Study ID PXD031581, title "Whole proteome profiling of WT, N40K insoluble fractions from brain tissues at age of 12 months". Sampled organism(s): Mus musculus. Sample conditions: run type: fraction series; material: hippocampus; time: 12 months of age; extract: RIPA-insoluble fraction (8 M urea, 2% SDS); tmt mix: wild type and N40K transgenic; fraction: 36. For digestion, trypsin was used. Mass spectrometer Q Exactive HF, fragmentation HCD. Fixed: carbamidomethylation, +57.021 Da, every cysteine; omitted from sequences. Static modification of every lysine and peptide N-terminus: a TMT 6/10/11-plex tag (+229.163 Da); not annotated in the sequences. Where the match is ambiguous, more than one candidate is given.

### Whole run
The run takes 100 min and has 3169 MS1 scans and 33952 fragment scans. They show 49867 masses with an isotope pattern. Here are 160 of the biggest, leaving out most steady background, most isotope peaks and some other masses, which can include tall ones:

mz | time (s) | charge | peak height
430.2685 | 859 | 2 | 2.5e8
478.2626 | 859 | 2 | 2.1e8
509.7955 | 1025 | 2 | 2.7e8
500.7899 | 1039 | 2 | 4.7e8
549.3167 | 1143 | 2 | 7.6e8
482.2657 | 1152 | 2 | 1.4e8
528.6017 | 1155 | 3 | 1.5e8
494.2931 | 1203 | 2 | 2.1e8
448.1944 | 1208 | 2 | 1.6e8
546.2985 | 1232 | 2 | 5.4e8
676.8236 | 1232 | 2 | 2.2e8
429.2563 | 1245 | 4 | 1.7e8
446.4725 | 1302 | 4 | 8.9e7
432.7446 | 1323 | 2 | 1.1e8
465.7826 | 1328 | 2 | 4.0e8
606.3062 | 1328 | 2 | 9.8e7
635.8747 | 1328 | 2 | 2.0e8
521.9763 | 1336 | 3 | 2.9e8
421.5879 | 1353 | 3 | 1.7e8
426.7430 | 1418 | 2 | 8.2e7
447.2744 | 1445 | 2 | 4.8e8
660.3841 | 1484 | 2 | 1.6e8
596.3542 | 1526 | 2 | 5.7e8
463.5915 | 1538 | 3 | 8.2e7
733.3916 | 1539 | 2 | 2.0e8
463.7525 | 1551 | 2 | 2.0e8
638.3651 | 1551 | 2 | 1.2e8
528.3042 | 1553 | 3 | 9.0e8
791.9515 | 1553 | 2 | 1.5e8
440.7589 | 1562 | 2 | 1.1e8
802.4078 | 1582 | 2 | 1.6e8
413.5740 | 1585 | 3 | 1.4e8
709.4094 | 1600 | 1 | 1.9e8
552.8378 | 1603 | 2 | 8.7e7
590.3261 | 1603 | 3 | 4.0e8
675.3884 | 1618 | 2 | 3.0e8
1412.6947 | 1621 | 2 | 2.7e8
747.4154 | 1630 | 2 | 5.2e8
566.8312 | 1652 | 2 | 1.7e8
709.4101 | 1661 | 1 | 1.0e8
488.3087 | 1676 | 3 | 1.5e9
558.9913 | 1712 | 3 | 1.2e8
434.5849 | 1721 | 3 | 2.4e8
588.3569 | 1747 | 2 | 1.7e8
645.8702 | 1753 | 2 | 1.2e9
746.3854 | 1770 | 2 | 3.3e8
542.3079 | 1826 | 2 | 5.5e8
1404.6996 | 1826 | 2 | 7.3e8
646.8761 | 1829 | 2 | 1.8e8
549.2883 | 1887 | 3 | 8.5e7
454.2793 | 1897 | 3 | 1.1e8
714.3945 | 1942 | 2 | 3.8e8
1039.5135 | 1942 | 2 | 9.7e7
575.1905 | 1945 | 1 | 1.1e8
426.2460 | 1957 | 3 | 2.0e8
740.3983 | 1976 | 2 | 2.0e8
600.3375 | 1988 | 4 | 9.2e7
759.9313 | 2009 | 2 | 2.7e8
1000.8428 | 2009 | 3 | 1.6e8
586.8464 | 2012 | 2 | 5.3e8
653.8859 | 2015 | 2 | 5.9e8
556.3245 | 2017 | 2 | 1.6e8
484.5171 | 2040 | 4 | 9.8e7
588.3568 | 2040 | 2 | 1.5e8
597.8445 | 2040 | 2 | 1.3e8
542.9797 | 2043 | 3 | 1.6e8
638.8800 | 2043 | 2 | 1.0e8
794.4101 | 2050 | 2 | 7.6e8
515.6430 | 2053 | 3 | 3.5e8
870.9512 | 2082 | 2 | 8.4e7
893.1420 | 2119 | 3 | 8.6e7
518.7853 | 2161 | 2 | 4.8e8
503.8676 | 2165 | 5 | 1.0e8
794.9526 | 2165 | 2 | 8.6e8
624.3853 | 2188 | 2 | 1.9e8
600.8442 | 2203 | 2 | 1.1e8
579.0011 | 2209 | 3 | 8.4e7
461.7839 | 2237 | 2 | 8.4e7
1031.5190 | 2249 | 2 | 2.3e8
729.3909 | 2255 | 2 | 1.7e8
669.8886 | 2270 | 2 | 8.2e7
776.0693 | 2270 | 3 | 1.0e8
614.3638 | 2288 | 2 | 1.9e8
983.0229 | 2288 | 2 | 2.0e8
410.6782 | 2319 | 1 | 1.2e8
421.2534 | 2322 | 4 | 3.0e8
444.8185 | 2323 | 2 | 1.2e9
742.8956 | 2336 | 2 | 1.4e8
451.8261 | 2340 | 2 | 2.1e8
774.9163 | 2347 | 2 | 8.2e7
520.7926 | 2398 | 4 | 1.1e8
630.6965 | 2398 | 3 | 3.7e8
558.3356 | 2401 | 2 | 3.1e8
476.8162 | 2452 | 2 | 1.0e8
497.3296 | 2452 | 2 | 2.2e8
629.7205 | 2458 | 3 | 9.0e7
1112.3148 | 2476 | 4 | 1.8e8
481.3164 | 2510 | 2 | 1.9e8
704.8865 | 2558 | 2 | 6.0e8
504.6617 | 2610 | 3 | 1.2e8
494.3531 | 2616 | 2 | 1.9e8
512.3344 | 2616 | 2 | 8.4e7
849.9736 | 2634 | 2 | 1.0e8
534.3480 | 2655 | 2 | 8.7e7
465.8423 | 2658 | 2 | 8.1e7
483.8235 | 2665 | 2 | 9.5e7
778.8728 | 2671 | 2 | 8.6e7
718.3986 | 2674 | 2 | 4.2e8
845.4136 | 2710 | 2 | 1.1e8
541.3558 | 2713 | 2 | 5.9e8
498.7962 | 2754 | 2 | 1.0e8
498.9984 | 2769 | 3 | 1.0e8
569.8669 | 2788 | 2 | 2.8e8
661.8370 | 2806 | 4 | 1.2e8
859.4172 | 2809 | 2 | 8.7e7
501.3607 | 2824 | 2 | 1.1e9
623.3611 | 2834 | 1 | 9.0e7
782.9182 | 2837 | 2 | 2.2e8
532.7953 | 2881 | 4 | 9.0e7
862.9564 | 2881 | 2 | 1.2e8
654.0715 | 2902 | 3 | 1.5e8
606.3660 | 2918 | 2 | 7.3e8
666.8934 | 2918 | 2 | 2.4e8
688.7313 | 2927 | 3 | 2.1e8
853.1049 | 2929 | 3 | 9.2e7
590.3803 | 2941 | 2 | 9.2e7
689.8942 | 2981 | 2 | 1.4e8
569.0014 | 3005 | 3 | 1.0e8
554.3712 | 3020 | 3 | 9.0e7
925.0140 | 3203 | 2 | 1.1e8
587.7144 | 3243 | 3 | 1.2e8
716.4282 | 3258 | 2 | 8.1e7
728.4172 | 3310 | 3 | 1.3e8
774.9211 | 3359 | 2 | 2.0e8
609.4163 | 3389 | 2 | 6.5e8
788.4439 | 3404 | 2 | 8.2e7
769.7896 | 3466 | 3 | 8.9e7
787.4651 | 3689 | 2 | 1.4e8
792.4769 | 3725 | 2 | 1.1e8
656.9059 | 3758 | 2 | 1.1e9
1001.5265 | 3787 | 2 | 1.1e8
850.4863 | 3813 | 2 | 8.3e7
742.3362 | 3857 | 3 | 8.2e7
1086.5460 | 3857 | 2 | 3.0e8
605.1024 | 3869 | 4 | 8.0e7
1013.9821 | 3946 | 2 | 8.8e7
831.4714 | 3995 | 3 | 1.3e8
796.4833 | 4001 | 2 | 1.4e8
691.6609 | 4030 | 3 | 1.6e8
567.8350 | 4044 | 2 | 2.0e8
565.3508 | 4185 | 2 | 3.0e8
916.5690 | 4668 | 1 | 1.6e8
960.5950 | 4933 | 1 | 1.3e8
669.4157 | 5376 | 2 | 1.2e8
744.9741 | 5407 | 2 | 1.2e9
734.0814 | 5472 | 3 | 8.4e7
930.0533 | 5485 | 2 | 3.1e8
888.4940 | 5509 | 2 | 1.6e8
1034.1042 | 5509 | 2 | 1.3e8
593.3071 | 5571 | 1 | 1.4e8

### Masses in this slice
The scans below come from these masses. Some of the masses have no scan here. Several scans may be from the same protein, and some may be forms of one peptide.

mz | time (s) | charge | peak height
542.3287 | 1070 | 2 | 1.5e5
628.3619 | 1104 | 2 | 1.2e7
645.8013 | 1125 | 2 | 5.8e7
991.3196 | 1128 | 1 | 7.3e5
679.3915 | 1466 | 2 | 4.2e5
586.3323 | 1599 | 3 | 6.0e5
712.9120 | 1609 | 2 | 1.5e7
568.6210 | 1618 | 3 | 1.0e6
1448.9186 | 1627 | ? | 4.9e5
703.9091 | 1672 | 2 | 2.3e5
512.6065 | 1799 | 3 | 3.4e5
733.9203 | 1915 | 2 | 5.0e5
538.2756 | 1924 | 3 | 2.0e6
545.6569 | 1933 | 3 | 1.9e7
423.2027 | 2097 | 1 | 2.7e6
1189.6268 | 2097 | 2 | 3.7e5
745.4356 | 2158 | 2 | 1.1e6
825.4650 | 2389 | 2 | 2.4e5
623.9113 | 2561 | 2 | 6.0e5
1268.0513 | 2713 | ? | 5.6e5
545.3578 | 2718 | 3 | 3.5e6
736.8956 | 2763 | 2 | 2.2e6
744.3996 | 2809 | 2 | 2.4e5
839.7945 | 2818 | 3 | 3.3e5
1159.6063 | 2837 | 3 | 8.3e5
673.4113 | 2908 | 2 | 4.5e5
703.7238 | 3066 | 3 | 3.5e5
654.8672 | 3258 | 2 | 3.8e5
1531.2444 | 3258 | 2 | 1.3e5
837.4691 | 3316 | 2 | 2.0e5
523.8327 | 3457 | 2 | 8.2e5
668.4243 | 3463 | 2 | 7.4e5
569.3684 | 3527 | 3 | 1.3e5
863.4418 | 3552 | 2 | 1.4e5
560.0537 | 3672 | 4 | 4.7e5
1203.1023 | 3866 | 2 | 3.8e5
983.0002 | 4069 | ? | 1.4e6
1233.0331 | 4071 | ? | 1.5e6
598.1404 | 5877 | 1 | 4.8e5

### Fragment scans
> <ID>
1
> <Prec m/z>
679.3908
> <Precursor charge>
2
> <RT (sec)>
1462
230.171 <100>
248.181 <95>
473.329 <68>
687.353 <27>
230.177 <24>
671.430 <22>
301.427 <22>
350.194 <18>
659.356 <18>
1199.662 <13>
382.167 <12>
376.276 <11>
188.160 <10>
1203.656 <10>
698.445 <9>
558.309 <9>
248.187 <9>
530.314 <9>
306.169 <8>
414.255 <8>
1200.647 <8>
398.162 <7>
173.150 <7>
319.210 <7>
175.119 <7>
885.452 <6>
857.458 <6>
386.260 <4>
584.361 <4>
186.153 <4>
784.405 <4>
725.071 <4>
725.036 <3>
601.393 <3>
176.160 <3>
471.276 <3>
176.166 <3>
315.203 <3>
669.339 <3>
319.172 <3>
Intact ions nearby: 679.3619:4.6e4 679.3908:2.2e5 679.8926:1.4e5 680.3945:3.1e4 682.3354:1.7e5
Explained peaks: {"y1": 376.276, "y2": 473.329, "y4": 671.430, "b2": 414.255, "b3": 471.276, "b4": 558.309, "b5": 687.353, "b6": 784.405, "b7": 885.452, "b5-H2O": 669.339, "a2": 386.260, "a4": 530.314, "a5": 659.356, "a7": 857.458, "cleaved tag": 230.171}
Sequence: PSGSEPTPK [99%]
Source protein: Electrogenic aspartate/glutamate antiporter SLC25A12, mitochondrial (Slc25a12, Q8BH59)

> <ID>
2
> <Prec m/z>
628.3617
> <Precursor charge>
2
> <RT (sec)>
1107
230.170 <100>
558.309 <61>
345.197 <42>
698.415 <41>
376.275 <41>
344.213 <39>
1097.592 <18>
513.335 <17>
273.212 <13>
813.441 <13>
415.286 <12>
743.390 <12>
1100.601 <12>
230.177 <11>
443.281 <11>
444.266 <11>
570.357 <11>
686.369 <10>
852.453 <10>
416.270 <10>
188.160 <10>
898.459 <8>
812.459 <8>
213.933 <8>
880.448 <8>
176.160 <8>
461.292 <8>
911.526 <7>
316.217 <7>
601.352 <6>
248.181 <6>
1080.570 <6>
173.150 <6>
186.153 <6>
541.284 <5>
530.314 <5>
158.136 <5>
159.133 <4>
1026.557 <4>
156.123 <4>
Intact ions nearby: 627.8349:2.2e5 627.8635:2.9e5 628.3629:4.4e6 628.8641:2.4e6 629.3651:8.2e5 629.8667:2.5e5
Explained peaks: {"y1": 376.275, "y2": 513.335, "y3": 570.357, "y5": 698.415, "y6": 813.441, "b1": 344.213, "b2": 443.281, "b3": 558.309, "b5": 686.369, "b6": 743.390, "b7": 880.448, "b3-NH3": 541.284, "a1": 316.217, "a2": 415.286, "a3": 530.314, "a7": 852.453, "cleaved tag": 230.170}
Sequence: NVN(deam)AGGHK [80%]; N(deam)VNAGGHK [20%]
Source protein: Non-selective voltage-gated ion channel VDAC1 (Vdac1, Q60932)

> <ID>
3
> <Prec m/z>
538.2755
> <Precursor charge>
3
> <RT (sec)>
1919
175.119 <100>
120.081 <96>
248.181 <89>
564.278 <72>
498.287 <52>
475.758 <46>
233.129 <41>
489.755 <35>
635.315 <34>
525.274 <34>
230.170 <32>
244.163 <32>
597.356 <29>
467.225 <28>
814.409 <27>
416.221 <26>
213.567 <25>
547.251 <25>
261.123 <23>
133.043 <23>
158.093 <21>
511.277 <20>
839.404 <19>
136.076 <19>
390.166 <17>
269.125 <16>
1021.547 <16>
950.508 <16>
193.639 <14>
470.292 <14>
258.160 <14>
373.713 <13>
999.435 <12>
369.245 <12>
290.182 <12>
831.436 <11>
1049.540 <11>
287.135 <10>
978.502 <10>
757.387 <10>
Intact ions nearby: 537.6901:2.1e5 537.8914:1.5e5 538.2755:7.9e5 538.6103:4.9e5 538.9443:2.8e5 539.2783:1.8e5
Explained peaks: {"y1": 175.119, "y3": 467.225, "y4": 564.278, "y5": 635.315, "y7": 839.404, "y8": 999.435, "b1++": 193.639, "b2++": 258.160, "b5": 831.436, "b5++": 416.221, "b6": 978.502, "b6++": 489.755, "b7": 1049.540, "b7++": 525.274, "y1-NH3": 158.093, "y2-NH3": 287.135, "y4-NH3": 547.251, "b2-NH3": 498.287, "b3-NH3": 597.356, "b4-NH3": 757.387, "b5-NH3": 814.409, "a6": 950.508, "a7": 1021.547, "internal PY-CO": 233.129, "internal PY": 261.123, "internal PYE": 390.166, "immonium F": 120.081, "immonium C(cam)": 133.043, "immonium Y": 136.076, "cleaved tag": 230.170}
Sequence: REVCGFAPYER [99%]
Source protein: Large ribosomal subunit protein eL36 (Rpl36, P47964)

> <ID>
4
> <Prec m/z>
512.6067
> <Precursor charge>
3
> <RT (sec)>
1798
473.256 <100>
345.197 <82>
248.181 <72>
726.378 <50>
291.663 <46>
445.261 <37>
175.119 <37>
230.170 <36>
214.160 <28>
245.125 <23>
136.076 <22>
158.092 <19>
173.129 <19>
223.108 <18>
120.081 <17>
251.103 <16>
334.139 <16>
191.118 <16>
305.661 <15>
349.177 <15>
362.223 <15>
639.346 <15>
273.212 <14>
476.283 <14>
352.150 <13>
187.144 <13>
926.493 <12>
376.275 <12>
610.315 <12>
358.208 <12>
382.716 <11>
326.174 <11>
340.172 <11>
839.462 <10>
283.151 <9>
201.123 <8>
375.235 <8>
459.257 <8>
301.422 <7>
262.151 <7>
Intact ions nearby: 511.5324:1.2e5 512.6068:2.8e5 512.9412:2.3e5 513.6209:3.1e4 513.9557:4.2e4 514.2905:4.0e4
Explained peaks: {"y1": 175.119, "y2": 262.151, "y3": 375.235, "y4": 476.283, "y5": 639.346, "y6": 726.378, "y7": 839.462, "y8": 926.493, "b1": 345.197, "b2": 473.256, "b3": 610.315, "b3++": 305.661, "b4++": 349.177, "y1-NH3": 158.092, "y2-NH3": 245.125, "y3-NH3": 358.208, "y4-NH3": 459.257, "b4-H2O++": 340.172, "a2": 445.261, "internal SI-CO": 173.129, "internal SI": 201.123, "internal SY-CO": 223.108, "internal SY": 251.103, "internal SYT-H2O": 334.139, "internal SYT": 352.150, "immonium Y": 136.076, "cleaved tag": 230.170}
Sequence: DQHSISYTLSR [99%]
Source protein: E3 ubiquitin-protein ligase pellino homolog 1 (Peli1, Q8C669)

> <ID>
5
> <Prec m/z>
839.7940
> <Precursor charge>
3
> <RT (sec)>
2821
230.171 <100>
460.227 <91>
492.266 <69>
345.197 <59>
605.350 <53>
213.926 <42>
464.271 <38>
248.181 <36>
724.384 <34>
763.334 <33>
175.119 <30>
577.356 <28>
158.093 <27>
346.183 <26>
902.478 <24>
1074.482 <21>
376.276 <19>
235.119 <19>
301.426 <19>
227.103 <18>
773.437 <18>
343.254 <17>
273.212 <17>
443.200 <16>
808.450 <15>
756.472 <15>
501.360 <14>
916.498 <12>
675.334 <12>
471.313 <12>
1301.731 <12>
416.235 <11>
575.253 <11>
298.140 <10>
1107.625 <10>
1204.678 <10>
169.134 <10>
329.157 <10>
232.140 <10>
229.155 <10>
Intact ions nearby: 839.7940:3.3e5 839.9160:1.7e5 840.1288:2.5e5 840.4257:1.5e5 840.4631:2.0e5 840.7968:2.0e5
Explained peaks: {"y1": 175.119, "y2": 232.140, "y7": 756.472, "y15++": 808.450, "b1": 343.254, "b2": 471.313, "b5": 773.437, "b6": 902.478, "y1-NH3": 158.093, "y10-NH3": 1107.625, "y11-NH3": 1204.678, "y12-NH3": 1301.731, "cleaved tag": 230.171}
Sequence: LQSSQEPEAPPPRDVALLQGR [90%]
Source protein: Melanoma-associated antigen D1 (Maged2, Q9ER67)

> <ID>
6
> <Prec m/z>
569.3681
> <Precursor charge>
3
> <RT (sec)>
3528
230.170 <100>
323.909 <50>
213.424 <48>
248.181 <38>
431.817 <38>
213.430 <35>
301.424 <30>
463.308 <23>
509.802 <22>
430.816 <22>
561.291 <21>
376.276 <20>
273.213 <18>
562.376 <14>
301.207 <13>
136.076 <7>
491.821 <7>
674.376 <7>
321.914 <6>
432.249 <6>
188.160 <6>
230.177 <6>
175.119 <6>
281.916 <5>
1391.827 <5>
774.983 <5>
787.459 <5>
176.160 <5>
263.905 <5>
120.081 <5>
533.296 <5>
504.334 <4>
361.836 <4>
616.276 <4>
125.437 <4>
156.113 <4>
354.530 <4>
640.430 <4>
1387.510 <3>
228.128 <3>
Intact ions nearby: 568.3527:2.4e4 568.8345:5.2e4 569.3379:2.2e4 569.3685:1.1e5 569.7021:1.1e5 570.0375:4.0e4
Explained peaks: {"y1": 376.276, "y2": 463.308, "y3": 562.376, "b1": 301.207, "b2": 432.249, "b3": 561.291, "b4": 674.376, "b5": 787.459, "a1": 273.213, "a3": 533.296, "cleaved tag": 230.170}
Sequence: AMELLKVSK [99%]
Source protein: Large ribosomal subunit protein eL36 (Rpl36, P47964)

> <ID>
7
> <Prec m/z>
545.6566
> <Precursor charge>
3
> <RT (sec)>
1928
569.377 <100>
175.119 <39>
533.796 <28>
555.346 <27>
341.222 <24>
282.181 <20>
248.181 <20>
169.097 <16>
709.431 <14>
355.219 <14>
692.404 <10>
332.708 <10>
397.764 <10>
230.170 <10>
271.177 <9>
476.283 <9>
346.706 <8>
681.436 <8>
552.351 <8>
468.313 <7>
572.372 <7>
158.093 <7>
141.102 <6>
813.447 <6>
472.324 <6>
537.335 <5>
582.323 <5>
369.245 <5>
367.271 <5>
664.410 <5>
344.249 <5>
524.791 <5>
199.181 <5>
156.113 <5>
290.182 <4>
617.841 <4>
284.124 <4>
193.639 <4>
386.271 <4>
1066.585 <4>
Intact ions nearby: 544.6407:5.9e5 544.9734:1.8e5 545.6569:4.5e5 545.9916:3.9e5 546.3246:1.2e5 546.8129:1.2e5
Explained peaks: {"y1": 175.119, "y4": 472.324, "y5": 569.377, "y7": 813.447, "b1": 386.271, "b1++": 193.639, "b3": 572.372, "b4": 709.431, "b4++": 355.219, "b6++": 476.283, "b7": 1066.585, "b7++": 533.796, "b8++": 582.323, "b9++": 617.841, "y1-NH3": 158.093, "y2-NH3": 271.177, "y5-NH3": 552.351, "b2-NH3": 468.313, "b3-NH3": 555.346, "b4-NH3": 692.404, "b4-NH3++": 346.706, "b7-H2O++": 524.791, "a4": 681.436, "internal PA-CO": 141.102, "internal PA": 169.097, "internal PAL": 282.181, "internal DPA": 284.124, "cleaved tag": 230.170}
Sequence: RVSHIEDPALIR [99%]
Source protein: NADH dehydrogenase [ubiquinone] 1 beta subcomplex subunit 4 (Ndufb4, Q9CQC7)

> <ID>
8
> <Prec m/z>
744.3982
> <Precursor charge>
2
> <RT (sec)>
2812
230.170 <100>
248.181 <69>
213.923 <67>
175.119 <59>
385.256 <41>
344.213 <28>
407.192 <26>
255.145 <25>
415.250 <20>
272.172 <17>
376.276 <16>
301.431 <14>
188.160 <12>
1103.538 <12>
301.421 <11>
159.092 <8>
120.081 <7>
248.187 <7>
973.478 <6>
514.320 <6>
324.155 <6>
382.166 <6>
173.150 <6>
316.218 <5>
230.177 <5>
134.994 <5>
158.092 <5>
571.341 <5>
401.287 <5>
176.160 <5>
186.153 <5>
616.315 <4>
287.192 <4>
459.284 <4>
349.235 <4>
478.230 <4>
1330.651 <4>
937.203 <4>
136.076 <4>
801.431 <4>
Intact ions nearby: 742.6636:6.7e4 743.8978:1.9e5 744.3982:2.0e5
Explained peaks: {"y1": 175.119, "y2": 272.172, "y3": 385.256, "y8": 973.478, "b1": 344.213, "b2": 415.250, "b3": 514.320, "b4": 571.341, "b6": 801.431, "y1-NH3": 158.092, "y2-NH3": 255.145, "a1": 316.218, "immonium W": 159.092, "cleaved tag": 230.170}
Sequence: NAVGTEWDIPR picked at isotope +1 [99%]
Source protein: Folliculin-interacting protein 1 (Fnip1, Q68FD7)

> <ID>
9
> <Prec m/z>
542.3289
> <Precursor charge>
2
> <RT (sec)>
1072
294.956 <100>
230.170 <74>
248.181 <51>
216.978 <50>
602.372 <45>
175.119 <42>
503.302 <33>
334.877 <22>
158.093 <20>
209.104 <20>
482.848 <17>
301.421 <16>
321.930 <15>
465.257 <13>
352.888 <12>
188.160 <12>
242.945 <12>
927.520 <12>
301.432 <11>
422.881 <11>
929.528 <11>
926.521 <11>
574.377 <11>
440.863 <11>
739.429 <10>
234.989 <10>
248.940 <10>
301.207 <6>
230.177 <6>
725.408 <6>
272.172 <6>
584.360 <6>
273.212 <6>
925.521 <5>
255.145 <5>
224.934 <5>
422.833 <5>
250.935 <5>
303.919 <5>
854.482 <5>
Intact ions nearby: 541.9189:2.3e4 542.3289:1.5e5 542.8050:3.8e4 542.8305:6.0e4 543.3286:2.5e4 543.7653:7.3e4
Explained peaks: {"y1": 175.119, "b1": 301.207, "b3": 503.302, "b4": 602.372, "b5": 739.429, "y1-NH3": 158.093, "y4-NH3": 465.257, "b4-H2O": 584.360, "a1": 273.212, "a4": 574.377, "cleaved tag": 230.170}
Sequence: ATTVHAVR [99%]
Source protein: Patatin-like phospholipase domain-containing protein 6 (Pnpla6, Q3TRM4) (or a close relative)

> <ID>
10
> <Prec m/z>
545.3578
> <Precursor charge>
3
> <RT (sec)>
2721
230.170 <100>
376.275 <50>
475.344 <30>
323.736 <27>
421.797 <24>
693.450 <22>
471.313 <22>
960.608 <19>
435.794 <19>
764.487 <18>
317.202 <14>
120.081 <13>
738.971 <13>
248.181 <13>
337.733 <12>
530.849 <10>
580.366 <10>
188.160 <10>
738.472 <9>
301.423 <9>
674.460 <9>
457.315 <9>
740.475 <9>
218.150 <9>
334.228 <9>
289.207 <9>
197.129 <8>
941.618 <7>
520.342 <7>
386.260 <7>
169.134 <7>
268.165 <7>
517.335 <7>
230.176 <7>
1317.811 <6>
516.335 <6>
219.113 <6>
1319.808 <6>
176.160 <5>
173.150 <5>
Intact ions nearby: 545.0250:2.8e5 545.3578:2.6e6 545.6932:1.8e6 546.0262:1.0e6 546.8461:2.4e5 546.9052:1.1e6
Explained peaks: {"y1": 376.275, "y2": 475.344, "y4": 693.450, "y5": 764.487, "y7": 960.608, "b1": 317.202, "b2": 674.460, "b2++": 337.733, "b3++": 386.260, "b4++": 435.794, "b5": 941.618, "b5++": 471.313, "b7++": 580.366, "a1": 289.207, "internal PV-CO": 169.134, "internal PV": 197.129, "internal AF": 219.113, "internal PVA": 268.165, "immonium F": 120.081, "cleaved tag": 230.170}
Sequence: SKPVAFAVK [99%]
Source protein: Voltage-dependent L-type calcium channel subunit beta-4 (Cacnb4, Q8R0S4)

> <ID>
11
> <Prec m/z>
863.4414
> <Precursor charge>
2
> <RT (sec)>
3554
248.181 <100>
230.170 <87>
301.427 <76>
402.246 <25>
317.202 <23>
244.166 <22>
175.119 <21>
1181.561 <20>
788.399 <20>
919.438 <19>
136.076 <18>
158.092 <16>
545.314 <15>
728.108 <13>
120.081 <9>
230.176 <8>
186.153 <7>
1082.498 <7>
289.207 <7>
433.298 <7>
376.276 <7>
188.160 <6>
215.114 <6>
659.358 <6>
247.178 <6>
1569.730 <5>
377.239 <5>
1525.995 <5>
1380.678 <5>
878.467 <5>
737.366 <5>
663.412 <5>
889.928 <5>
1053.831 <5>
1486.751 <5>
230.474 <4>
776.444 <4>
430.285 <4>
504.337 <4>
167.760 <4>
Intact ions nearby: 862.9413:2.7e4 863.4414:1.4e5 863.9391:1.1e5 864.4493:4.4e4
Explained peaks: {"y1": 175.119, "y4": 402.246, "y10": 1181.561, "b1": 317.202, "b2": 430.285, "b3": 545.314, "b4": 659.358, "b5": 788.399, "b6": 919.438, "b7": 1082.498, "y1-NH3": 158.092, "y2-NH3": 215.114, "a1": 289.207, "immonium Y": 136.076, "cleaved tag": 230.170}
Sequence: SLDNEMYLEGLGR [99%]
Source protein: Centriole and centriolar satellite protein OFD1 (Ofd1, Q80Z25)

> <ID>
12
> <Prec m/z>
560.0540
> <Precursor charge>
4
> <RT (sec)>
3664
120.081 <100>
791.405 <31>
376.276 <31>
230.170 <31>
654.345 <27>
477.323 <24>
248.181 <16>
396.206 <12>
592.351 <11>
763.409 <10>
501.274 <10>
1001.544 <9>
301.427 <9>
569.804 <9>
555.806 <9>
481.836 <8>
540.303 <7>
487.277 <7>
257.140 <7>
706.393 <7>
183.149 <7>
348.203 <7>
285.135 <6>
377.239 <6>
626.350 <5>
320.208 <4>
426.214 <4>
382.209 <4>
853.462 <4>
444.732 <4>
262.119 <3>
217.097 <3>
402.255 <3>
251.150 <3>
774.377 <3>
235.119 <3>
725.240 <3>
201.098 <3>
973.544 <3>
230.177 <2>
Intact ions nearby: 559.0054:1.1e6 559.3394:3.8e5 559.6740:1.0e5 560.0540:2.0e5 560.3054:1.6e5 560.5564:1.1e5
Explained peaks: {"y1": 376.276, "y2": 477.323, "y3": 592.351, "y4": 706.393, "y5": 853.462, "b1": 377.239, "b2": 540.303, "b3": 654.345, "b4": 791.405, "b4++": 396.206, "b5++": 444.732, "b6": 1001.544, "b6++": 501.274, "b7++": 569.804, "b4-NH3": 774.377, "a3": 626.350, "a4": 763.409, "a6": 973.544, "internal HP": 235.119, "internal LH": 251.150, "internal HF-CO": 257.140, "internal FN": 262.119, "internal HF": 285.135, "internal HPL": 348.203, "immonium F": 120.081, "cleaved tag": 230.170}
Sequence: FYNHPLHFVFNDTK [99%]
Source protein: Metal transporter CNNM2 (Cnnm2, Q3TWN3) (or a close relative)

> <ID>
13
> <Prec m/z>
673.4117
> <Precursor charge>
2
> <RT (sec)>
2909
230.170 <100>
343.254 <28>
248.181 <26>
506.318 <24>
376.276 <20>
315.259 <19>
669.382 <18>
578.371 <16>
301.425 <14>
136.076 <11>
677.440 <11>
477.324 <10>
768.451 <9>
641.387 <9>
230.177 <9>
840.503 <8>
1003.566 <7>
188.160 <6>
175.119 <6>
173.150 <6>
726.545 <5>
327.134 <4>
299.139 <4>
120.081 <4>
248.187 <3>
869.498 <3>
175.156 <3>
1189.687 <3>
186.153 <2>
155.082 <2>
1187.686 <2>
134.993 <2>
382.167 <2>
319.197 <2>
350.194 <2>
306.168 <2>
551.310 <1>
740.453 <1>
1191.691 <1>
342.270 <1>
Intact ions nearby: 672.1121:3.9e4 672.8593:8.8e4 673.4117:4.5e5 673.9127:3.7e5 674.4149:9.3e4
Explained peaks: {"y1": 376.276, "y2": 477.324, "y3": 578.371, "y4": 677.440, "y5": 840.503, "y6": 1003.566, "b1": 343.254, "b2": 506.318, "b3": 669.382, "b4": 768.451, "b5": 869.498, "a1": 315.259, "a3": 641.387, "a4": 740.453, "internal YY-CO": 299.139, "internal YY": 327.134, "immonium Y": 136.076, "cleaved tag": 230.170}
Sequence: LYYVTTK [99%]
Source protein: CST complex subunit STN1 (Stn1, Q8K2X3)

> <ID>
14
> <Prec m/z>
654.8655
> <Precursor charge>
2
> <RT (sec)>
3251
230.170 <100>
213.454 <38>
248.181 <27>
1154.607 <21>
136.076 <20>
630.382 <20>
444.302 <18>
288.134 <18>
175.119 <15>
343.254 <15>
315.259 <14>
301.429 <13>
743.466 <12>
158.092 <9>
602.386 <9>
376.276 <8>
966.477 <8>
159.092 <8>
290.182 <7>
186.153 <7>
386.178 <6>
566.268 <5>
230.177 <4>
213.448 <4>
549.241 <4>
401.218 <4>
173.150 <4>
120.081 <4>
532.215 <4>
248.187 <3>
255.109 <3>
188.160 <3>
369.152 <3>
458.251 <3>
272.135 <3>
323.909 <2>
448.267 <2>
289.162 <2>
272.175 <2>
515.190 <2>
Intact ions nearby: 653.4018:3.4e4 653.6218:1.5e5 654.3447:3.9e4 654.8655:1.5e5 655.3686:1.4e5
Explained peaks: {"y1": 175.119, "y2": 289.162, "y4": 566.268, "y7": 966.477, "b1": 343.254, "b2": 444.302, "b3": 630.382, "b4": 743.466, "y1-NH3": 158.092, "y2-NH3": 272.135, "y3-NH3": 386.178, "y4-NH3": 549.241, "a1": 315.259, "a3": 602.386, "internal TWI": 401.218, "immonium Y": 136.076, "immonium W": 159.092, "cleaved tag": 230.170}
Sequence: ITWIYNNR [99%]
Source protein: Protein-glutamine gamma-glutamyltransferase E (Tgm3, Q08189)

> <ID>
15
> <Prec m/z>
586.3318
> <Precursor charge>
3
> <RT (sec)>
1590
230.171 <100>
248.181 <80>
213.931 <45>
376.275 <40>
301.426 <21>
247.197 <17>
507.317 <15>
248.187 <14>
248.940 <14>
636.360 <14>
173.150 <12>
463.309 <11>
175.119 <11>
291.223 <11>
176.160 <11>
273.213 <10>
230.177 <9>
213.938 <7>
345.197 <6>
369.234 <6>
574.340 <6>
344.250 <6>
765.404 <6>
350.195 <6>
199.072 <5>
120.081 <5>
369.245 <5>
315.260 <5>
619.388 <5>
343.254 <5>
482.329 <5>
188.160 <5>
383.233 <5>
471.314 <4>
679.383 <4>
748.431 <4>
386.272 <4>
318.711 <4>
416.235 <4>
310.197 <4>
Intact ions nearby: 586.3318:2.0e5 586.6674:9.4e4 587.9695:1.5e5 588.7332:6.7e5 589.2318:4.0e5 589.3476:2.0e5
Explained peaks: {"y1": 376.275, "y2": 507.317, "y3": 636.360, "y4": 765.404, "b1": 386.272, "b3++": 318.711, "b4++": 383.233, "b2-NH3": 482.329, "b3-NH3": 619.388, "b3-NH3++": 310.197, "b4-NH3": 748.431, "cleaved tag": 230.171}
Sequence: RIHEVQEEMK [99%]
Source protein: Ubiquitin conjugation factor E4 B (Ube4b, Q9ES00)

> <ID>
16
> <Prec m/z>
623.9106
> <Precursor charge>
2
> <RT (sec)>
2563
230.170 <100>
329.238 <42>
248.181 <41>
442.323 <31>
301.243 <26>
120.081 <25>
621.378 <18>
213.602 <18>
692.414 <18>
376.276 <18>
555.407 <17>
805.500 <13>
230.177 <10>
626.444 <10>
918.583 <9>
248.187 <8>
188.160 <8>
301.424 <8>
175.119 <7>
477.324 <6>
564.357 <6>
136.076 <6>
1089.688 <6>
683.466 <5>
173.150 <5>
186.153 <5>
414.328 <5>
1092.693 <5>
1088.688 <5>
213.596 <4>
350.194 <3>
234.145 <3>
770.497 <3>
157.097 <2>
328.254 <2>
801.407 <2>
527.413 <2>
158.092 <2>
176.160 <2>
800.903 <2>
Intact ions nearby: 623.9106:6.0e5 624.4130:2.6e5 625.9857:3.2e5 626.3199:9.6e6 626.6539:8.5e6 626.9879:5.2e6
Explained peaks: {"y1": 376.276, "y2": 477.324, "y3": 564.357, "y4": 621.378, "y5": 692.414, "y6": 805.500, "y7": 918.583, "b1": 329.238, "b2": 442.323, "b3": 555.407, "b4": 626.444, "b5": 683.466, "b6": 770.497, "a1": 301.243, "a2": 414.328, "a3": 527.413, "cleaved tag": 230.170}
Sequence: VILAGSTK [99%]
Source protein: WD repeat-containing protein 19 (Wdr19, Q3UGF1)

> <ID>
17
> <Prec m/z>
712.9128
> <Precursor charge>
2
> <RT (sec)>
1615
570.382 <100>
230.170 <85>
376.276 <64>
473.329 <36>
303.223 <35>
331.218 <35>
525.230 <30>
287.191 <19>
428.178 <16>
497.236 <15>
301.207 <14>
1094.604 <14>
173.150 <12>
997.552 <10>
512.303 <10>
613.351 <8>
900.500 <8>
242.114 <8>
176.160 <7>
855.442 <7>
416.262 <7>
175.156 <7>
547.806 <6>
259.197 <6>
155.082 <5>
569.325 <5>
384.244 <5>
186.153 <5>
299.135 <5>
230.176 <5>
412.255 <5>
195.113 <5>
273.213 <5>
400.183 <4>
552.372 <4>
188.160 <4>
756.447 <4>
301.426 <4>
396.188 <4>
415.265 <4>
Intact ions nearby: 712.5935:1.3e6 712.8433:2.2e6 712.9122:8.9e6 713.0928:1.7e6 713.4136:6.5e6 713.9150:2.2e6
Explained peaks: {"y1": 376.276, "y2": 473.329, "y3": 570.382, "y5": 756.447, "y7": 900.500, "y8": 997.552, "y9": 1094.604, "y9++": 547.806, "b1": 331.218, "b7": 855.442, "y3-H2O": 552.372, "a1": 303.223, "internal PG": 155.082, "internal PP": 195.113, "internal PGS": 242.114, "internal PGSG": 299.135, "internal PPGSG": 396.188, "internal PGSGE": 428.178, "internal PPGSGE": 525.230, "cleaved tag": 230.170}
Sequence: TPPGSGEPPK [99%]
Source protein: Microtubule-associated protein tau (Mapt, P10637)

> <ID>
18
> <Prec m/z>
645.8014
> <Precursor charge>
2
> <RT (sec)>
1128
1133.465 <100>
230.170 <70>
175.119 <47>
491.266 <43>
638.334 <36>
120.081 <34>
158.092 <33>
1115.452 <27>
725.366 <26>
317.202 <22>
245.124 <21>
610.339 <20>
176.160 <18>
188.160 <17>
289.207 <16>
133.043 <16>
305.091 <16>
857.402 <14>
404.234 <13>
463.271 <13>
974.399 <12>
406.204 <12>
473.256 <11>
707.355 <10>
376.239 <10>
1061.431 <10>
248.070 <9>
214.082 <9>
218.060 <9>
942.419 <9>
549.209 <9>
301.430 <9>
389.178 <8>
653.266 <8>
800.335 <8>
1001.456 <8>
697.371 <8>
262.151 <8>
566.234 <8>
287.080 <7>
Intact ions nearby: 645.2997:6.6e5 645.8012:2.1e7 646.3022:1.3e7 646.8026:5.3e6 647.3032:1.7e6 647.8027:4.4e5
Explained peaks: {"y1": 175.119, "y2": 262.151, "y4": 406.204, "y5": 566.234, "y6": 653.266, "y7": 800.335, "y9": 974.399, "b1": 317.202, "b2": 404.234, "b3": 491.266, "b4": 638.334, "b5": 725.366, "b7": 942.419, "y1-NH3": 158.092, "y2-NH3": 245.124, "y4-NH3": 389.178, "y5-NH3": 549.209, "b3-H2O": 473.256, "b5-H2O": 707.355, "a1": 289.207, "a2": 376.239, "a3": 463.271, "a4": 610.339, "a5": 697.371, "internal CG": 218.060, "internal SC": 248.070, "internal SCG-H2O": 287.080, "internal SCG": 305.091, "immonium F": 120.081, "immonium C(cam)": 133.043, "cleaved tag": 230.170}
Sequence: SSSFSCGSSR [99%]

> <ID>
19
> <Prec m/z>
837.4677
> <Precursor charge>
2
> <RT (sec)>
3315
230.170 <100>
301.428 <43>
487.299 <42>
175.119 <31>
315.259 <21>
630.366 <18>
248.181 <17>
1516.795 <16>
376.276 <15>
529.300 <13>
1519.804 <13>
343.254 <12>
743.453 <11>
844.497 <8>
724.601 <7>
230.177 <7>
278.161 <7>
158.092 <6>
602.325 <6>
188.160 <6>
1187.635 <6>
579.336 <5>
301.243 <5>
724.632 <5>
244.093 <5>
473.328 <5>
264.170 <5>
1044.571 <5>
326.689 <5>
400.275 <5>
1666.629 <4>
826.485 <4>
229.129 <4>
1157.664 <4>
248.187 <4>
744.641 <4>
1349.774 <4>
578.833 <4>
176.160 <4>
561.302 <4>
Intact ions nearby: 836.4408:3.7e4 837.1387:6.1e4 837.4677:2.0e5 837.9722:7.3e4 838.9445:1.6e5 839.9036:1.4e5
Explained peaks: {"y1": 175.119, "y4": 487.299, "y5": 602.325, "y9": 1044.571, "b1": 343.254, "b2": 400.275, "b4": 630.366, "b5": 743.453, "b6": 844.497, "b9": 1187.635, "y1-NH3": 158.092, "y2-NH3": 229.129, "b6-H2O": 826.485, "a1": 315.259, "a3": 473.328, "cleaved tag": 230.170}
Sequence: LGTEITVEDQLAR [99%]
Source protein: Non-selective voltage-gated ion channel VDAC1 (Vdac1, Q60932)

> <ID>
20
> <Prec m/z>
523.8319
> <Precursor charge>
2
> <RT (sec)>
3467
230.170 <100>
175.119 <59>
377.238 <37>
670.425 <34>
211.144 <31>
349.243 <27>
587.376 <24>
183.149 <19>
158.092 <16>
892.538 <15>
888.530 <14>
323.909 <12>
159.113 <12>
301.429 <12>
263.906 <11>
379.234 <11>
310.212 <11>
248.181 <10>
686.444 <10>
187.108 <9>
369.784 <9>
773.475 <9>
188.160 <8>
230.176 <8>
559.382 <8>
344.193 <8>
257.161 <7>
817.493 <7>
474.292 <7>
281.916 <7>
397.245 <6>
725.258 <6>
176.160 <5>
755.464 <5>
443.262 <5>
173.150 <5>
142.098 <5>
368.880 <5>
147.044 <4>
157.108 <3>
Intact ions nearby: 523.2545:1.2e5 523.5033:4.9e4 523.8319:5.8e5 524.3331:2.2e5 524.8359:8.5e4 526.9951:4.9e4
Explained peaks: {"y1": 175.119, "y6": 670.425, "b1": 377.238, "b2": 474.292, "b3": 587.376, "b4": 686.444, "b5": 773.475, "y1-H2O": 157.108, "y1-NH3": 158.092, "y2-NH3": 257.161, "y3-NH3": 344.193, "y4-NH3": 443.262, "b5-H2O": 755.464, "a1": 349.243, "a3": 559.382, "internal VS-CO": 159.113, "internal PL-CO": 183.149, "internal VS": 187.108, "internal PL": 211.144, "internal PLV": 310.212, "internal PLVS": 397.245, "cleaved tag": 230.170}
Sequence: FPLVSVR [99%]
Source protein: FAD synthase (Flad1, Q8R123)

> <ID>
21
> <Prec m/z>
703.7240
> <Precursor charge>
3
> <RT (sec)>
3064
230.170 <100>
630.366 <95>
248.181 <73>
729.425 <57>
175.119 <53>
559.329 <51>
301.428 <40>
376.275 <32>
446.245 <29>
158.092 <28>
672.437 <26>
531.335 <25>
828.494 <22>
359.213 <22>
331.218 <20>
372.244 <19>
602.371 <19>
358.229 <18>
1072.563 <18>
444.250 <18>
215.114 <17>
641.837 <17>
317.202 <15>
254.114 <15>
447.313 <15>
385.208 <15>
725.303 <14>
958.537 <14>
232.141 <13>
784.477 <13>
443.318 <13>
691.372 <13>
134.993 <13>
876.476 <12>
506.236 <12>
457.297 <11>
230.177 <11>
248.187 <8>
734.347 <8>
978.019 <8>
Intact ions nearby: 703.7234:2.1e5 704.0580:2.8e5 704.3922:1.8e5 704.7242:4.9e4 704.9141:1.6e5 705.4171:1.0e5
Explained peaks: {"y1": 175.119, "y2": 232.141, "y7": 729.425, "y8": 828.494, "y10": 1072.563, "b1": 359.213, "b2": 446.245, "b3": 559.329, "b4": 630.366, "y1-NH3": 158.092, "y2-NH3": 215.114, "a1": 331.218, "a3": 531.335, "a4": 602.371, "internal PSSL": 385.208, "cleaved tag": 230.170}
Sequence: ESLAPPGRDEVPSSLLGR [99%]
Source protein: Glucocorticoid receptor (Nr3c1, P06537)

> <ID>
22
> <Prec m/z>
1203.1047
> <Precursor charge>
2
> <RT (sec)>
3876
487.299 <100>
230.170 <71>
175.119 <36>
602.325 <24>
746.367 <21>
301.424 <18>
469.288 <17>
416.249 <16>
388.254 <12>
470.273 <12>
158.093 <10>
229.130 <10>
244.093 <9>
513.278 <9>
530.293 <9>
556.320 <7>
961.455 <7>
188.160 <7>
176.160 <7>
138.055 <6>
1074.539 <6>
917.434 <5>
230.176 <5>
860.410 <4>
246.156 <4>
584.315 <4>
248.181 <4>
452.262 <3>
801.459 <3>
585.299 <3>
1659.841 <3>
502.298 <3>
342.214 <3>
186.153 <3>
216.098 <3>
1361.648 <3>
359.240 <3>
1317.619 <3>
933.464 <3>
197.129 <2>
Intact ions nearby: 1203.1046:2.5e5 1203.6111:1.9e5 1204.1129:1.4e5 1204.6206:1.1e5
Relative to scan 19, this peptide measures about 731.27 Da heavier. Recurring here: scan 19's y1, y4 and y5. Shifted by that mass: that scan's b1 to 1074.539 (b7 here), b4 to 1361.648 (b10 here).
Explained peaks: {"y1": 175.119, "y2": 246.156, "y3": 359.240, "y4": 487.299, "y5": 602.325, "y15": 1659.841, "b1": 416.249, "b2": 530.293, "b4": 746.367, "b5": 860.410, "b6": 961.455, "b7": 1074.539, "b10": 1361.648, "y1-NH3": 158.093, "y2-NH3": 229.130, "y3-NH3": 342.214, "y4-H2O": 469.288, "y4-NH3": 470.273, "y5-H2O": 584.315, "y5-NH3": 585.299, "a1": 388.254, "a2": 502.298, "a6": 933.464, "internal NT": 216.098, "internal DQ": 244.093, "cleaved tag": 230.170}
Sequence: WNTDNTLGTEITVEDQLAR [90%]
Source protein: Non-selective voltage-gated ion channel VDAC1 (Vdac1, Q60932)

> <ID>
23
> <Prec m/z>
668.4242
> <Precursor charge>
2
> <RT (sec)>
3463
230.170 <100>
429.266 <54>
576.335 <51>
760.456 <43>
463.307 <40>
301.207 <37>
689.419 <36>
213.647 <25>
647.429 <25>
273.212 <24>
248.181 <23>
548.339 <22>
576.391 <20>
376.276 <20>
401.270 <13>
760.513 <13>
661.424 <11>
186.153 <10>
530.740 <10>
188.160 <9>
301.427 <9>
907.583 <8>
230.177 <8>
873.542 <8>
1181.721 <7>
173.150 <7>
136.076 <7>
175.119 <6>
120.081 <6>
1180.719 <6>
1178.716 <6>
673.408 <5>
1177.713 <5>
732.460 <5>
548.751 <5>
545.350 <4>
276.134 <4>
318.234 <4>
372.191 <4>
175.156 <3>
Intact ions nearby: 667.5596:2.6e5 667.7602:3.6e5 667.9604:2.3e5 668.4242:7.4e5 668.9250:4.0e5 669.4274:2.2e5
Explained peaks: {"y1": 376.276, "y2": 463.307, "y3": 576.391, "y4": 647.429, "y5": 760.513, "y6": 907.583, "b1": 301.207, "b2": 429.266, "b3": 576.335, "b4": 689.419, "b5": 760.456, "b6": 873.542, "a1": 273.212, "a2": 401.270, "a3": 548.339, "a4": 661.424, "a5": 732.460, "internal QF": 276.134, "immonium F": 120.081, "cleaved tag": 230.170}
Sequence: AQFLAISK [99%]
Source protein: Centriole and centriolar satellite protein OFD1 (Ofd1, Q80Z25)

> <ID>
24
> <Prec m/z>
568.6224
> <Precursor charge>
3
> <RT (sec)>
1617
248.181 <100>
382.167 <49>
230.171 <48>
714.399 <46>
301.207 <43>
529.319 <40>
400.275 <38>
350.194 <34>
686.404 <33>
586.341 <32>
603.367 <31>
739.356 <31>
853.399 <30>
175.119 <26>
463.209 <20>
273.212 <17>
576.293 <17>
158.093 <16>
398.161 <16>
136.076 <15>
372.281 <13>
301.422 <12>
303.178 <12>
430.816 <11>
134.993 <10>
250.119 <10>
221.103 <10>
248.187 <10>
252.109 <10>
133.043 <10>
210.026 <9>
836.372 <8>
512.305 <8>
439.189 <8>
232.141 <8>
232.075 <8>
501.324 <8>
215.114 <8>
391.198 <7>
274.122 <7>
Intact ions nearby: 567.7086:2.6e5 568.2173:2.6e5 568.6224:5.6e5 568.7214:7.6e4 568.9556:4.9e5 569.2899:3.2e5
Explained peaks: {"y1": 175.119, "y2": 232.141, "y3": 303.178, "y4": 463.209, "y5": 576.293, "y6": 739.356, "y7": 853.399, "b1": 301.207, "b2": 400.275, "b3": 529.319, "b4": 586.341, "b5": 714.399, "y1-NH3": 158.093, "y2-NH3": 215.114, "y7-NH3": 836.372, "a1": 273.212, "a2": 372.281, "a3": 501.324, "a5": 686.404, "internal CA": 232.075, "internal HN": 252.109, "internal LC": 274.122, "internal NYL": 391.198, "immonium C(cam)": 133.043, "immonium Y": 136.076, "cleaved tag": 230.171}
Sequence: AVEGQHNYLCAGR [99%]
Source protein: Glucocorticoid receptor (Nr3c1, P06537)

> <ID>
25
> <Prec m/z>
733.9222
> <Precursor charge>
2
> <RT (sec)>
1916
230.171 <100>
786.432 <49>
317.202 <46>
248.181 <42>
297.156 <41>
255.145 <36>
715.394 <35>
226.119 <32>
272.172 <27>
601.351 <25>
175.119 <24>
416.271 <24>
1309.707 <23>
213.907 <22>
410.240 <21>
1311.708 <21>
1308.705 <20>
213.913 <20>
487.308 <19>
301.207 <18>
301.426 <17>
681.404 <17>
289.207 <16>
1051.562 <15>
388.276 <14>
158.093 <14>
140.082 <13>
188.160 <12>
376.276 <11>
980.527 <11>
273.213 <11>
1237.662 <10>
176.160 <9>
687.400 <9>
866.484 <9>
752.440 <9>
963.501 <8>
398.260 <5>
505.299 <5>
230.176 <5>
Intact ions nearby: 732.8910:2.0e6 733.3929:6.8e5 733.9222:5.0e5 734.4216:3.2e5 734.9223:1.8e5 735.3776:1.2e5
Explained peaks: {"y1": 175.119, "y2": 272.172, "y6": 681.404, "y7": 752.440, "y8": 866.484, "y9": 980.527, "y10": 1051.562, "b1": 317.202, "b2": 416.271, "b3": 487.308, "b4": 601.351, "b5": 715.394, "b6": 786.432, "y1-NH3": 158.093, "y2-NH3": 255.145, "y9-NH3": 963.501, "b2-H2O": 398.260, "a1": 289.207, "a2": 388.276, "a5": 687.400, "internal PQ": 226.119, "internal APQ": 297.156, "internal PQAL": 410.240, "cleaved tag": 230.171}
Sequence: SVANNAPQALPR [99%]
Source protein: Partitioning defective 3 homolog (Pard3, Q99NH2)

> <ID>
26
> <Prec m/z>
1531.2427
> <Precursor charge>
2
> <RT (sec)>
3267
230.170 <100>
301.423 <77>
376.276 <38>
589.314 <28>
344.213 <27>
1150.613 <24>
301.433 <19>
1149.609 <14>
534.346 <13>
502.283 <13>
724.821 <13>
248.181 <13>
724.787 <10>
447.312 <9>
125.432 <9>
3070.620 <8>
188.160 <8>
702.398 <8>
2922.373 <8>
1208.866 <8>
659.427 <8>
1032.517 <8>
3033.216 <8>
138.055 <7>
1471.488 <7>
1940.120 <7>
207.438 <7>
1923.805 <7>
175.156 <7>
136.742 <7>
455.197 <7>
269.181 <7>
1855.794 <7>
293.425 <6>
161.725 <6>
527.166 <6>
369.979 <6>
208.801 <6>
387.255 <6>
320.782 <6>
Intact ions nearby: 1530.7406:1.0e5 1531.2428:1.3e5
Explained peaks: {"y1": 376.276, "y2": 447.312, "y3": 534.346, "y9": 1149.609, "b1": 344.213, "b3": 502.283, "b4": 589.314, "b5": 702.398, "b8": 1032.517, "a2": 387.255, "cleaved tag": 230.170, "y9 isotope": 1150.613}
Sequence: NASSISQDSWEQNYAPGEGFQSAK picked at isotope +2 [70%]; NASSISQDSWEQN(deam)YAPGEGFQSAK picked at isotope +1 [15%]; NASSISQDSWEQ(deam)NYAPGEGFQSAK picked at isotope +1 [5%]
Source protein: Partitioning defective 3 homolog (Pard3, Q99NH2)

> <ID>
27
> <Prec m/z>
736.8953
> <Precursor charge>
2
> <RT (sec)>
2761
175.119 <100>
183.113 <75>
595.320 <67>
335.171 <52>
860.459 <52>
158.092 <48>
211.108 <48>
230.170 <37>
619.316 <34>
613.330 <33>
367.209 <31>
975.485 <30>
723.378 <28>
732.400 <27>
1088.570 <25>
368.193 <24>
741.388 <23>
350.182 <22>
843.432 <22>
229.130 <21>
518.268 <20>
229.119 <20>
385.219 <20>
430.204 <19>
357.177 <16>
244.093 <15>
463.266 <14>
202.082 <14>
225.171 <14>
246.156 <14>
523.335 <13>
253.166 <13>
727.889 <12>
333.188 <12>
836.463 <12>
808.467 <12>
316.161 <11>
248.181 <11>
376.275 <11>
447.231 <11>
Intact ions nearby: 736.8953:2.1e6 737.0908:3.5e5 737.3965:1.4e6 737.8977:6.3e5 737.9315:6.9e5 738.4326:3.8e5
Explained peaks: {"y1": 175.119, "y2": 246.156, "y3": 333.188, "y4": 447.231, "y1-NH3": 158.092, "y2-NH3": 229.130, "y3-NH3": 316.161, "y4-NH3": 430.204, "b3-H2O": 613.330, "parent-H2O++": 727.889, "cleaved tag": 230.170}
Sequence: NTWGPIQNSAR [85%]
Source protein: Solute carrier family 49 member 4 (Slc49a4, Q8BFQ6)

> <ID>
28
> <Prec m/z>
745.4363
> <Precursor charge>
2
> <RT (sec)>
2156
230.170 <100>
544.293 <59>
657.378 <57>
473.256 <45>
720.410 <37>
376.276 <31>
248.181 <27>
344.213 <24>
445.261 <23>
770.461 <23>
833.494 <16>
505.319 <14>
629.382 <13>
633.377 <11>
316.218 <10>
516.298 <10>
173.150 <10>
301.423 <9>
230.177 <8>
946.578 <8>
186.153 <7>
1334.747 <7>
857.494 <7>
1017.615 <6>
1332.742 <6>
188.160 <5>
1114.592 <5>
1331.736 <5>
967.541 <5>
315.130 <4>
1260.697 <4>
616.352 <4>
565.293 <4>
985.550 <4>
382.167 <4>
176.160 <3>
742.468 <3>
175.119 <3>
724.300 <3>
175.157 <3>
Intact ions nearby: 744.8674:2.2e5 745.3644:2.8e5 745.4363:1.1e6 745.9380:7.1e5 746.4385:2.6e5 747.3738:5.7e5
Explained peaks: {"y1": 376.276, "y2": 505.319, "y3": 633.377, "y4": 720.410, "y5": 833.494, "y6": 946.578, "y7": 1017.615, "b1": 344.213, "b2": 473.256, "b3": 544.293, "b4": 657.378, "b5": 770.461, "b6": 857.494, "b7": 985.550, "b8": 1114.592, "y3-NH3": 616.352, "b7-H2O": 967.541, "a1": 316.218, "a2": 445.261, "a3": 516.298, "a4": 629.382, "a5": 742.468, "cleaved tag": 230.170}
Sequence: NEALISQEK [99%]
Source protein: Centriole and centriolar satellite protein OFD1 (Ofd1, Q80Z25)

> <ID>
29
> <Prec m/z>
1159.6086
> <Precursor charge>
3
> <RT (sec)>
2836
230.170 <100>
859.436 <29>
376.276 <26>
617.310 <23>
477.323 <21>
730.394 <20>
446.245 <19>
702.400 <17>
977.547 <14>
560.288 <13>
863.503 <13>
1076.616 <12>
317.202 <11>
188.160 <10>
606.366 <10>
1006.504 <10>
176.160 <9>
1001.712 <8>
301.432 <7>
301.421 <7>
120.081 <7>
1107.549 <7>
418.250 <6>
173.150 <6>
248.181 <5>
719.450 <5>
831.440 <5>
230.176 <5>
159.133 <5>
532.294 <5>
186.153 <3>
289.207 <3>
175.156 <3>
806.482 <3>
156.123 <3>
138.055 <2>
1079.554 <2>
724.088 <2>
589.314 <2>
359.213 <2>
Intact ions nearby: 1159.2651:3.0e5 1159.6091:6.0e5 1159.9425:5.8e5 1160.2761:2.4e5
Explained peaks: {"y1": 376.276, "y2": 477.323, "y3": 606.366, "y4": 719.450, "y5": 806.482, "y6": 863.503, "y7": 977.547, "y8": 1076.616, "b1": 317.202, "b2": 446.245, "b3": 560.288, "b4": 617.310, "b5": 730.394, "b6": 859.436, "b7": 1006.504, "b8": 1107.549, "a1": 289.207, "a2": 418.250, "a3": 532.294, "a4": 589.314, "a5": 702.400, "a6": 831.440, "a8": 1079.554, "immonium F": 120.081, "cleaved tag": 230.170}
Sequence: SENGLEFTSSGSANTETTKVNGSLETK picked at isotope +1 [95%]
Source protein: Non-selective voltage-gated ion channel VDAC1 (Vdac1, Q60932)

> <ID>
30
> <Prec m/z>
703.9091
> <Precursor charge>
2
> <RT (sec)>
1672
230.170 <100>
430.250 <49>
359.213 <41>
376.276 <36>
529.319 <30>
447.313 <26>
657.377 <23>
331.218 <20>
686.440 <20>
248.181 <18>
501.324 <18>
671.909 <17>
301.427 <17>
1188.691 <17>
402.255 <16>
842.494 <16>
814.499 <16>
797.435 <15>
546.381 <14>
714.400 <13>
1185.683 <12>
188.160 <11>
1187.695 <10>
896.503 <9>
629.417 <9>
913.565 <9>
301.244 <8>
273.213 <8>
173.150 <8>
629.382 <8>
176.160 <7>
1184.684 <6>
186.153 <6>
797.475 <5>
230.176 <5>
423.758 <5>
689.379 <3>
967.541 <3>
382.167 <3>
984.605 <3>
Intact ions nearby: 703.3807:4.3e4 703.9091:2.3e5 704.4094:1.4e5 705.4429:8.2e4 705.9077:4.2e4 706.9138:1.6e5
Explained peaks: {"y1": 376.276, "y2": 447.313, "y3": 546.381, "b1": 359.213, "b2": 430.250, "b3": 529.319, "b4": 657.377, "b5": 714.400, "y4-CH4SO": 629.417, "y5-CH4SO": 686.440, "y6-CH4SO": 814.499, "y7-CH4SO": 913.565, "y8-CH4SO": 984.605, "b6-CH4SO": 797.435, "b7-CH4SO": 896.503, "b8-CH4SO": 967.541, "a1": 331.218, "a2": 402.255, "a3": 501.324, "a4": 629.382, "parent-CH4SO++": 671.909, "cleaved tag": 230.170}
Sequence: EAVQGM(ox)VAK [99%]
Source protein: Voltage-dependent calcium channel subunit alpha-2/delta-2 (Cacna2d2, Q6PHS9)

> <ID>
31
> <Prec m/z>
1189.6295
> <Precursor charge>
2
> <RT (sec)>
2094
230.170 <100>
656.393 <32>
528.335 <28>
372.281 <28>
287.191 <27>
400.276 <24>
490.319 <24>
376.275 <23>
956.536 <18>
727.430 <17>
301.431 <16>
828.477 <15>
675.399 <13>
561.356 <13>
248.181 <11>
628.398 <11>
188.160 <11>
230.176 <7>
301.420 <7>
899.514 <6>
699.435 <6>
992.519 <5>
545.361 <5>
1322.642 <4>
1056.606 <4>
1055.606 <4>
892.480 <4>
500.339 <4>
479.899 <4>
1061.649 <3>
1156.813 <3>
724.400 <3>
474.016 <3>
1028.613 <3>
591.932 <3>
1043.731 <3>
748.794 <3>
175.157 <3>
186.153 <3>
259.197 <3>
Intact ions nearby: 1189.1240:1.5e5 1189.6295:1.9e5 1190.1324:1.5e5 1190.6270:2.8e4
Explained peaks: {"y1": 376.275, "y2": 490.319, "y3": 561.356, "y4": 675.399, "y7": 992.519, "y10": 1322.642, "b1": 287.191, "b2": 400.276, "b3": 528.335, "b4": 656.393, "b5": 727.430, "b6": 828.477, "b7": 899.514, "b8": 956.536, "b9": 1055.606, "a1": 259.197, "a2": 372.281, "a3": 500.339, "a4": 628.398, "a5": 699.435, "cleaved tag": 230.170, "b9 isotope": 1056.606}
Sequence: GIQQATAGVSQDTSENANK picked at isotope +1 [99%]
Source protein: Glucocorticoid receptor (Nr3c1, P06537)

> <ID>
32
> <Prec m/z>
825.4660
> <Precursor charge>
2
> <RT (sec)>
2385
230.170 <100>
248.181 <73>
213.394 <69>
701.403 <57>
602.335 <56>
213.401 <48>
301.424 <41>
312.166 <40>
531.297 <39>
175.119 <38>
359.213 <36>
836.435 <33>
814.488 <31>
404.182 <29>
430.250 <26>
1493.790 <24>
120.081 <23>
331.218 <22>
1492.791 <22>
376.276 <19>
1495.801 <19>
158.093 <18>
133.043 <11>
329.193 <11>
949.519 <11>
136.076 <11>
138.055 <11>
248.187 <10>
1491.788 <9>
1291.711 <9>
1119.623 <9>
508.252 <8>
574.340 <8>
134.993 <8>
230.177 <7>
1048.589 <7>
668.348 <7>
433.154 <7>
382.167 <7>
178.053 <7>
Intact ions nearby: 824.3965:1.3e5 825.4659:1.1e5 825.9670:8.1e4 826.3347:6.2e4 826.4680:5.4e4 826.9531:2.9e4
Explained peaks: {"y1": 175.119, "y3": 329.193, "y7": 668.348, "y9": 836.435, "y10": 949.519, "y11": 1048.589, "y12": 1119.623, "y14": 1291.711, "b1": 359.213, "b2": 430.250, "b3": 531.297, "b4": 602.335, "b5": 701.403, "b6": 814.488, "y1-NH3": 158.093, "y3-NH3": 312.166, "a1": 331.218, "a4": 574.340, "internal PAAGPN": 508.252, "cleaved tag": 230.170}
Sequence: EATAVLPAAGPNPGR [99%]
Source protein: Solute carrier family 49 member 4 (Slc49a4, Q8BFQ6)

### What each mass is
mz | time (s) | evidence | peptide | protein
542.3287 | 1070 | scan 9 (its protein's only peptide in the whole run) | ATTVHAVR | Pnpla6 (or a close relative) (rests on one peptide)
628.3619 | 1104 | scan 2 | NVN(deam)AGGHK (site uncertain) | Vdac1
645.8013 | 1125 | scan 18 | SSSFSCGSSR | -
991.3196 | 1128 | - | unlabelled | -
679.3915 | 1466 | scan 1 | PSGSEPTPK | Slc25a12
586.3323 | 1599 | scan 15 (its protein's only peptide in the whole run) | RIHEVQEEMK | Ube4b (rests on one peptide)
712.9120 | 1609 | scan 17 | TPPGSGEPPK | Mapt
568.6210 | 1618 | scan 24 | AVEGQHNYLCAGR | Nr3c1
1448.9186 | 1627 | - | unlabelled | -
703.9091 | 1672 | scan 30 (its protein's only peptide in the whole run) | EAVQGM(ox)VAK | Cacna2d2 (rests on one peptide)
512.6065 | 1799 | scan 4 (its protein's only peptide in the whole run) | DQHSISYTLSR | Peli1 (rests on one peptide)
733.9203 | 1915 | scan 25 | SVANNAPQALPR | Pard3
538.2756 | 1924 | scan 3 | REVCGFAPYER | Rpl36
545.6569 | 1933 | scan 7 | RVSHIEDPALIR | Ndufb4
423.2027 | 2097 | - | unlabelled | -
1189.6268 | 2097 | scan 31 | GIQQATAGVSQDTSENANK picked at isotope +1 | Nr3c1
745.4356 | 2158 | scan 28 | NEALISQEK | Ofd1
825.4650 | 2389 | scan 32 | EATAVLPAAGPNPGR | Slc49a4
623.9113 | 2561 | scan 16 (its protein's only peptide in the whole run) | VILAGSTK | Wdr19 (rests on one peptide)
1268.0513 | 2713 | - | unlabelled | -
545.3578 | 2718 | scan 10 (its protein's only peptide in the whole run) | SKPVAFAVK | Cacnb4 (rests on one peptide)
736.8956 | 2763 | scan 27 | NTWGPIQNSAR | Slc49a4
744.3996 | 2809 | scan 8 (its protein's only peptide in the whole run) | NAVGTEWDIPR picked at isotope +1 | Fnip1 (rests on one peptide)
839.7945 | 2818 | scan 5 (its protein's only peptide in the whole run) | LQSSQEPEAPPPRDVALLQGR | Maged2 (rests on one peptide)
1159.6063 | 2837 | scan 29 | SENGLEFTSSGSANTETTKVNGSLETK picked at isotope +1 | Vdac1
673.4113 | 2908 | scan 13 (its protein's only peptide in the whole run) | LYYVTTK | Stn1 (rests on one peptide)
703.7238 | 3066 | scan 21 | ESLAPPGRDEVPSSLLGR | Nr3c1
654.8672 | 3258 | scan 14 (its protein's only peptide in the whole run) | ITWIYNNR | Tgm3 (rests on one peptide)
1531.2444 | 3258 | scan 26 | NASSISQDSWEQNYAPGEGFQSAK picked at isotope +2 (uncertain) | Pard3
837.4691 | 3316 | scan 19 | LGTEITVEDQLAR | Vdac1
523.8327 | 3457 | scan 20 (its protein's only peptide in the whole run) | FPLVSVR | Flad1 (rests on one peptide)
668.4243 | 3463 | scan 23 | AQFLAISK | Ofd1
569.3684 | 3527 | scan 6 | AMELLKVSK | Rpl36
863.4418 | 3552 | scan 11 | SLDNEMYLEGLGR | Ofd1
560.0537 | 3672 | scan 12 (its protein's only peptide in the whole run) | FYNHPLHFVFNDTK | Cnnm2 (or a close relative) (rests on one peptide)
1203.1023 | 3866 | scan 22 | WNTDNTLGTEITVEDQLAR | Vdac1
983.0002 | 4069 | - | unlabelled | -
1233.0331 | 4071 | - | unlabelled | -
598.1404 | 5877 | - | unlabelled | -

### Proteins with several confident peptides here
- Scans 2, 19, 22 and 29: 4 peptides of Non-selective voltage-gated ion channel VDAC1 (Vdac1, Q60932). These scans cover residues 48-74, 88-106 and 280-287 of its 296 residues.
- Scans 3 and 6: 2 peptides of Large ribosomal subunit protein eL36 (Rpl36, P47964). These scans cover residues 45-55 and 57-65 of its 105 residues.
- Scans 11, 23 and 28: 3 peptides of Centriole and centriolar satellite protein OFD1 (Ofd1, Q80Z25). These scans cover residues 257-265, 415-422 and 747-759 of its 1017 residues.
- Scans 21, 24 and 31: 3 peptides of Glucocorticoid receptor (Nr3c1, P06537). These scans cover residues 5-22, 464-476 and 515-533 of its 792 residues.
- Scans 25 and 26: 2 peptides of Partitioning defective 3 homolog (Pard3, Q99NH2). These scans cover residues 393-404 and 1225-1248 of its 1333 residues.
- Scans 27 and 32: 2 peptides of Solute carrier family 49 member 4 (Slc49a4, Q8BFQ6). These scans cover residues 32-46 and 70-80 of its 478 residues.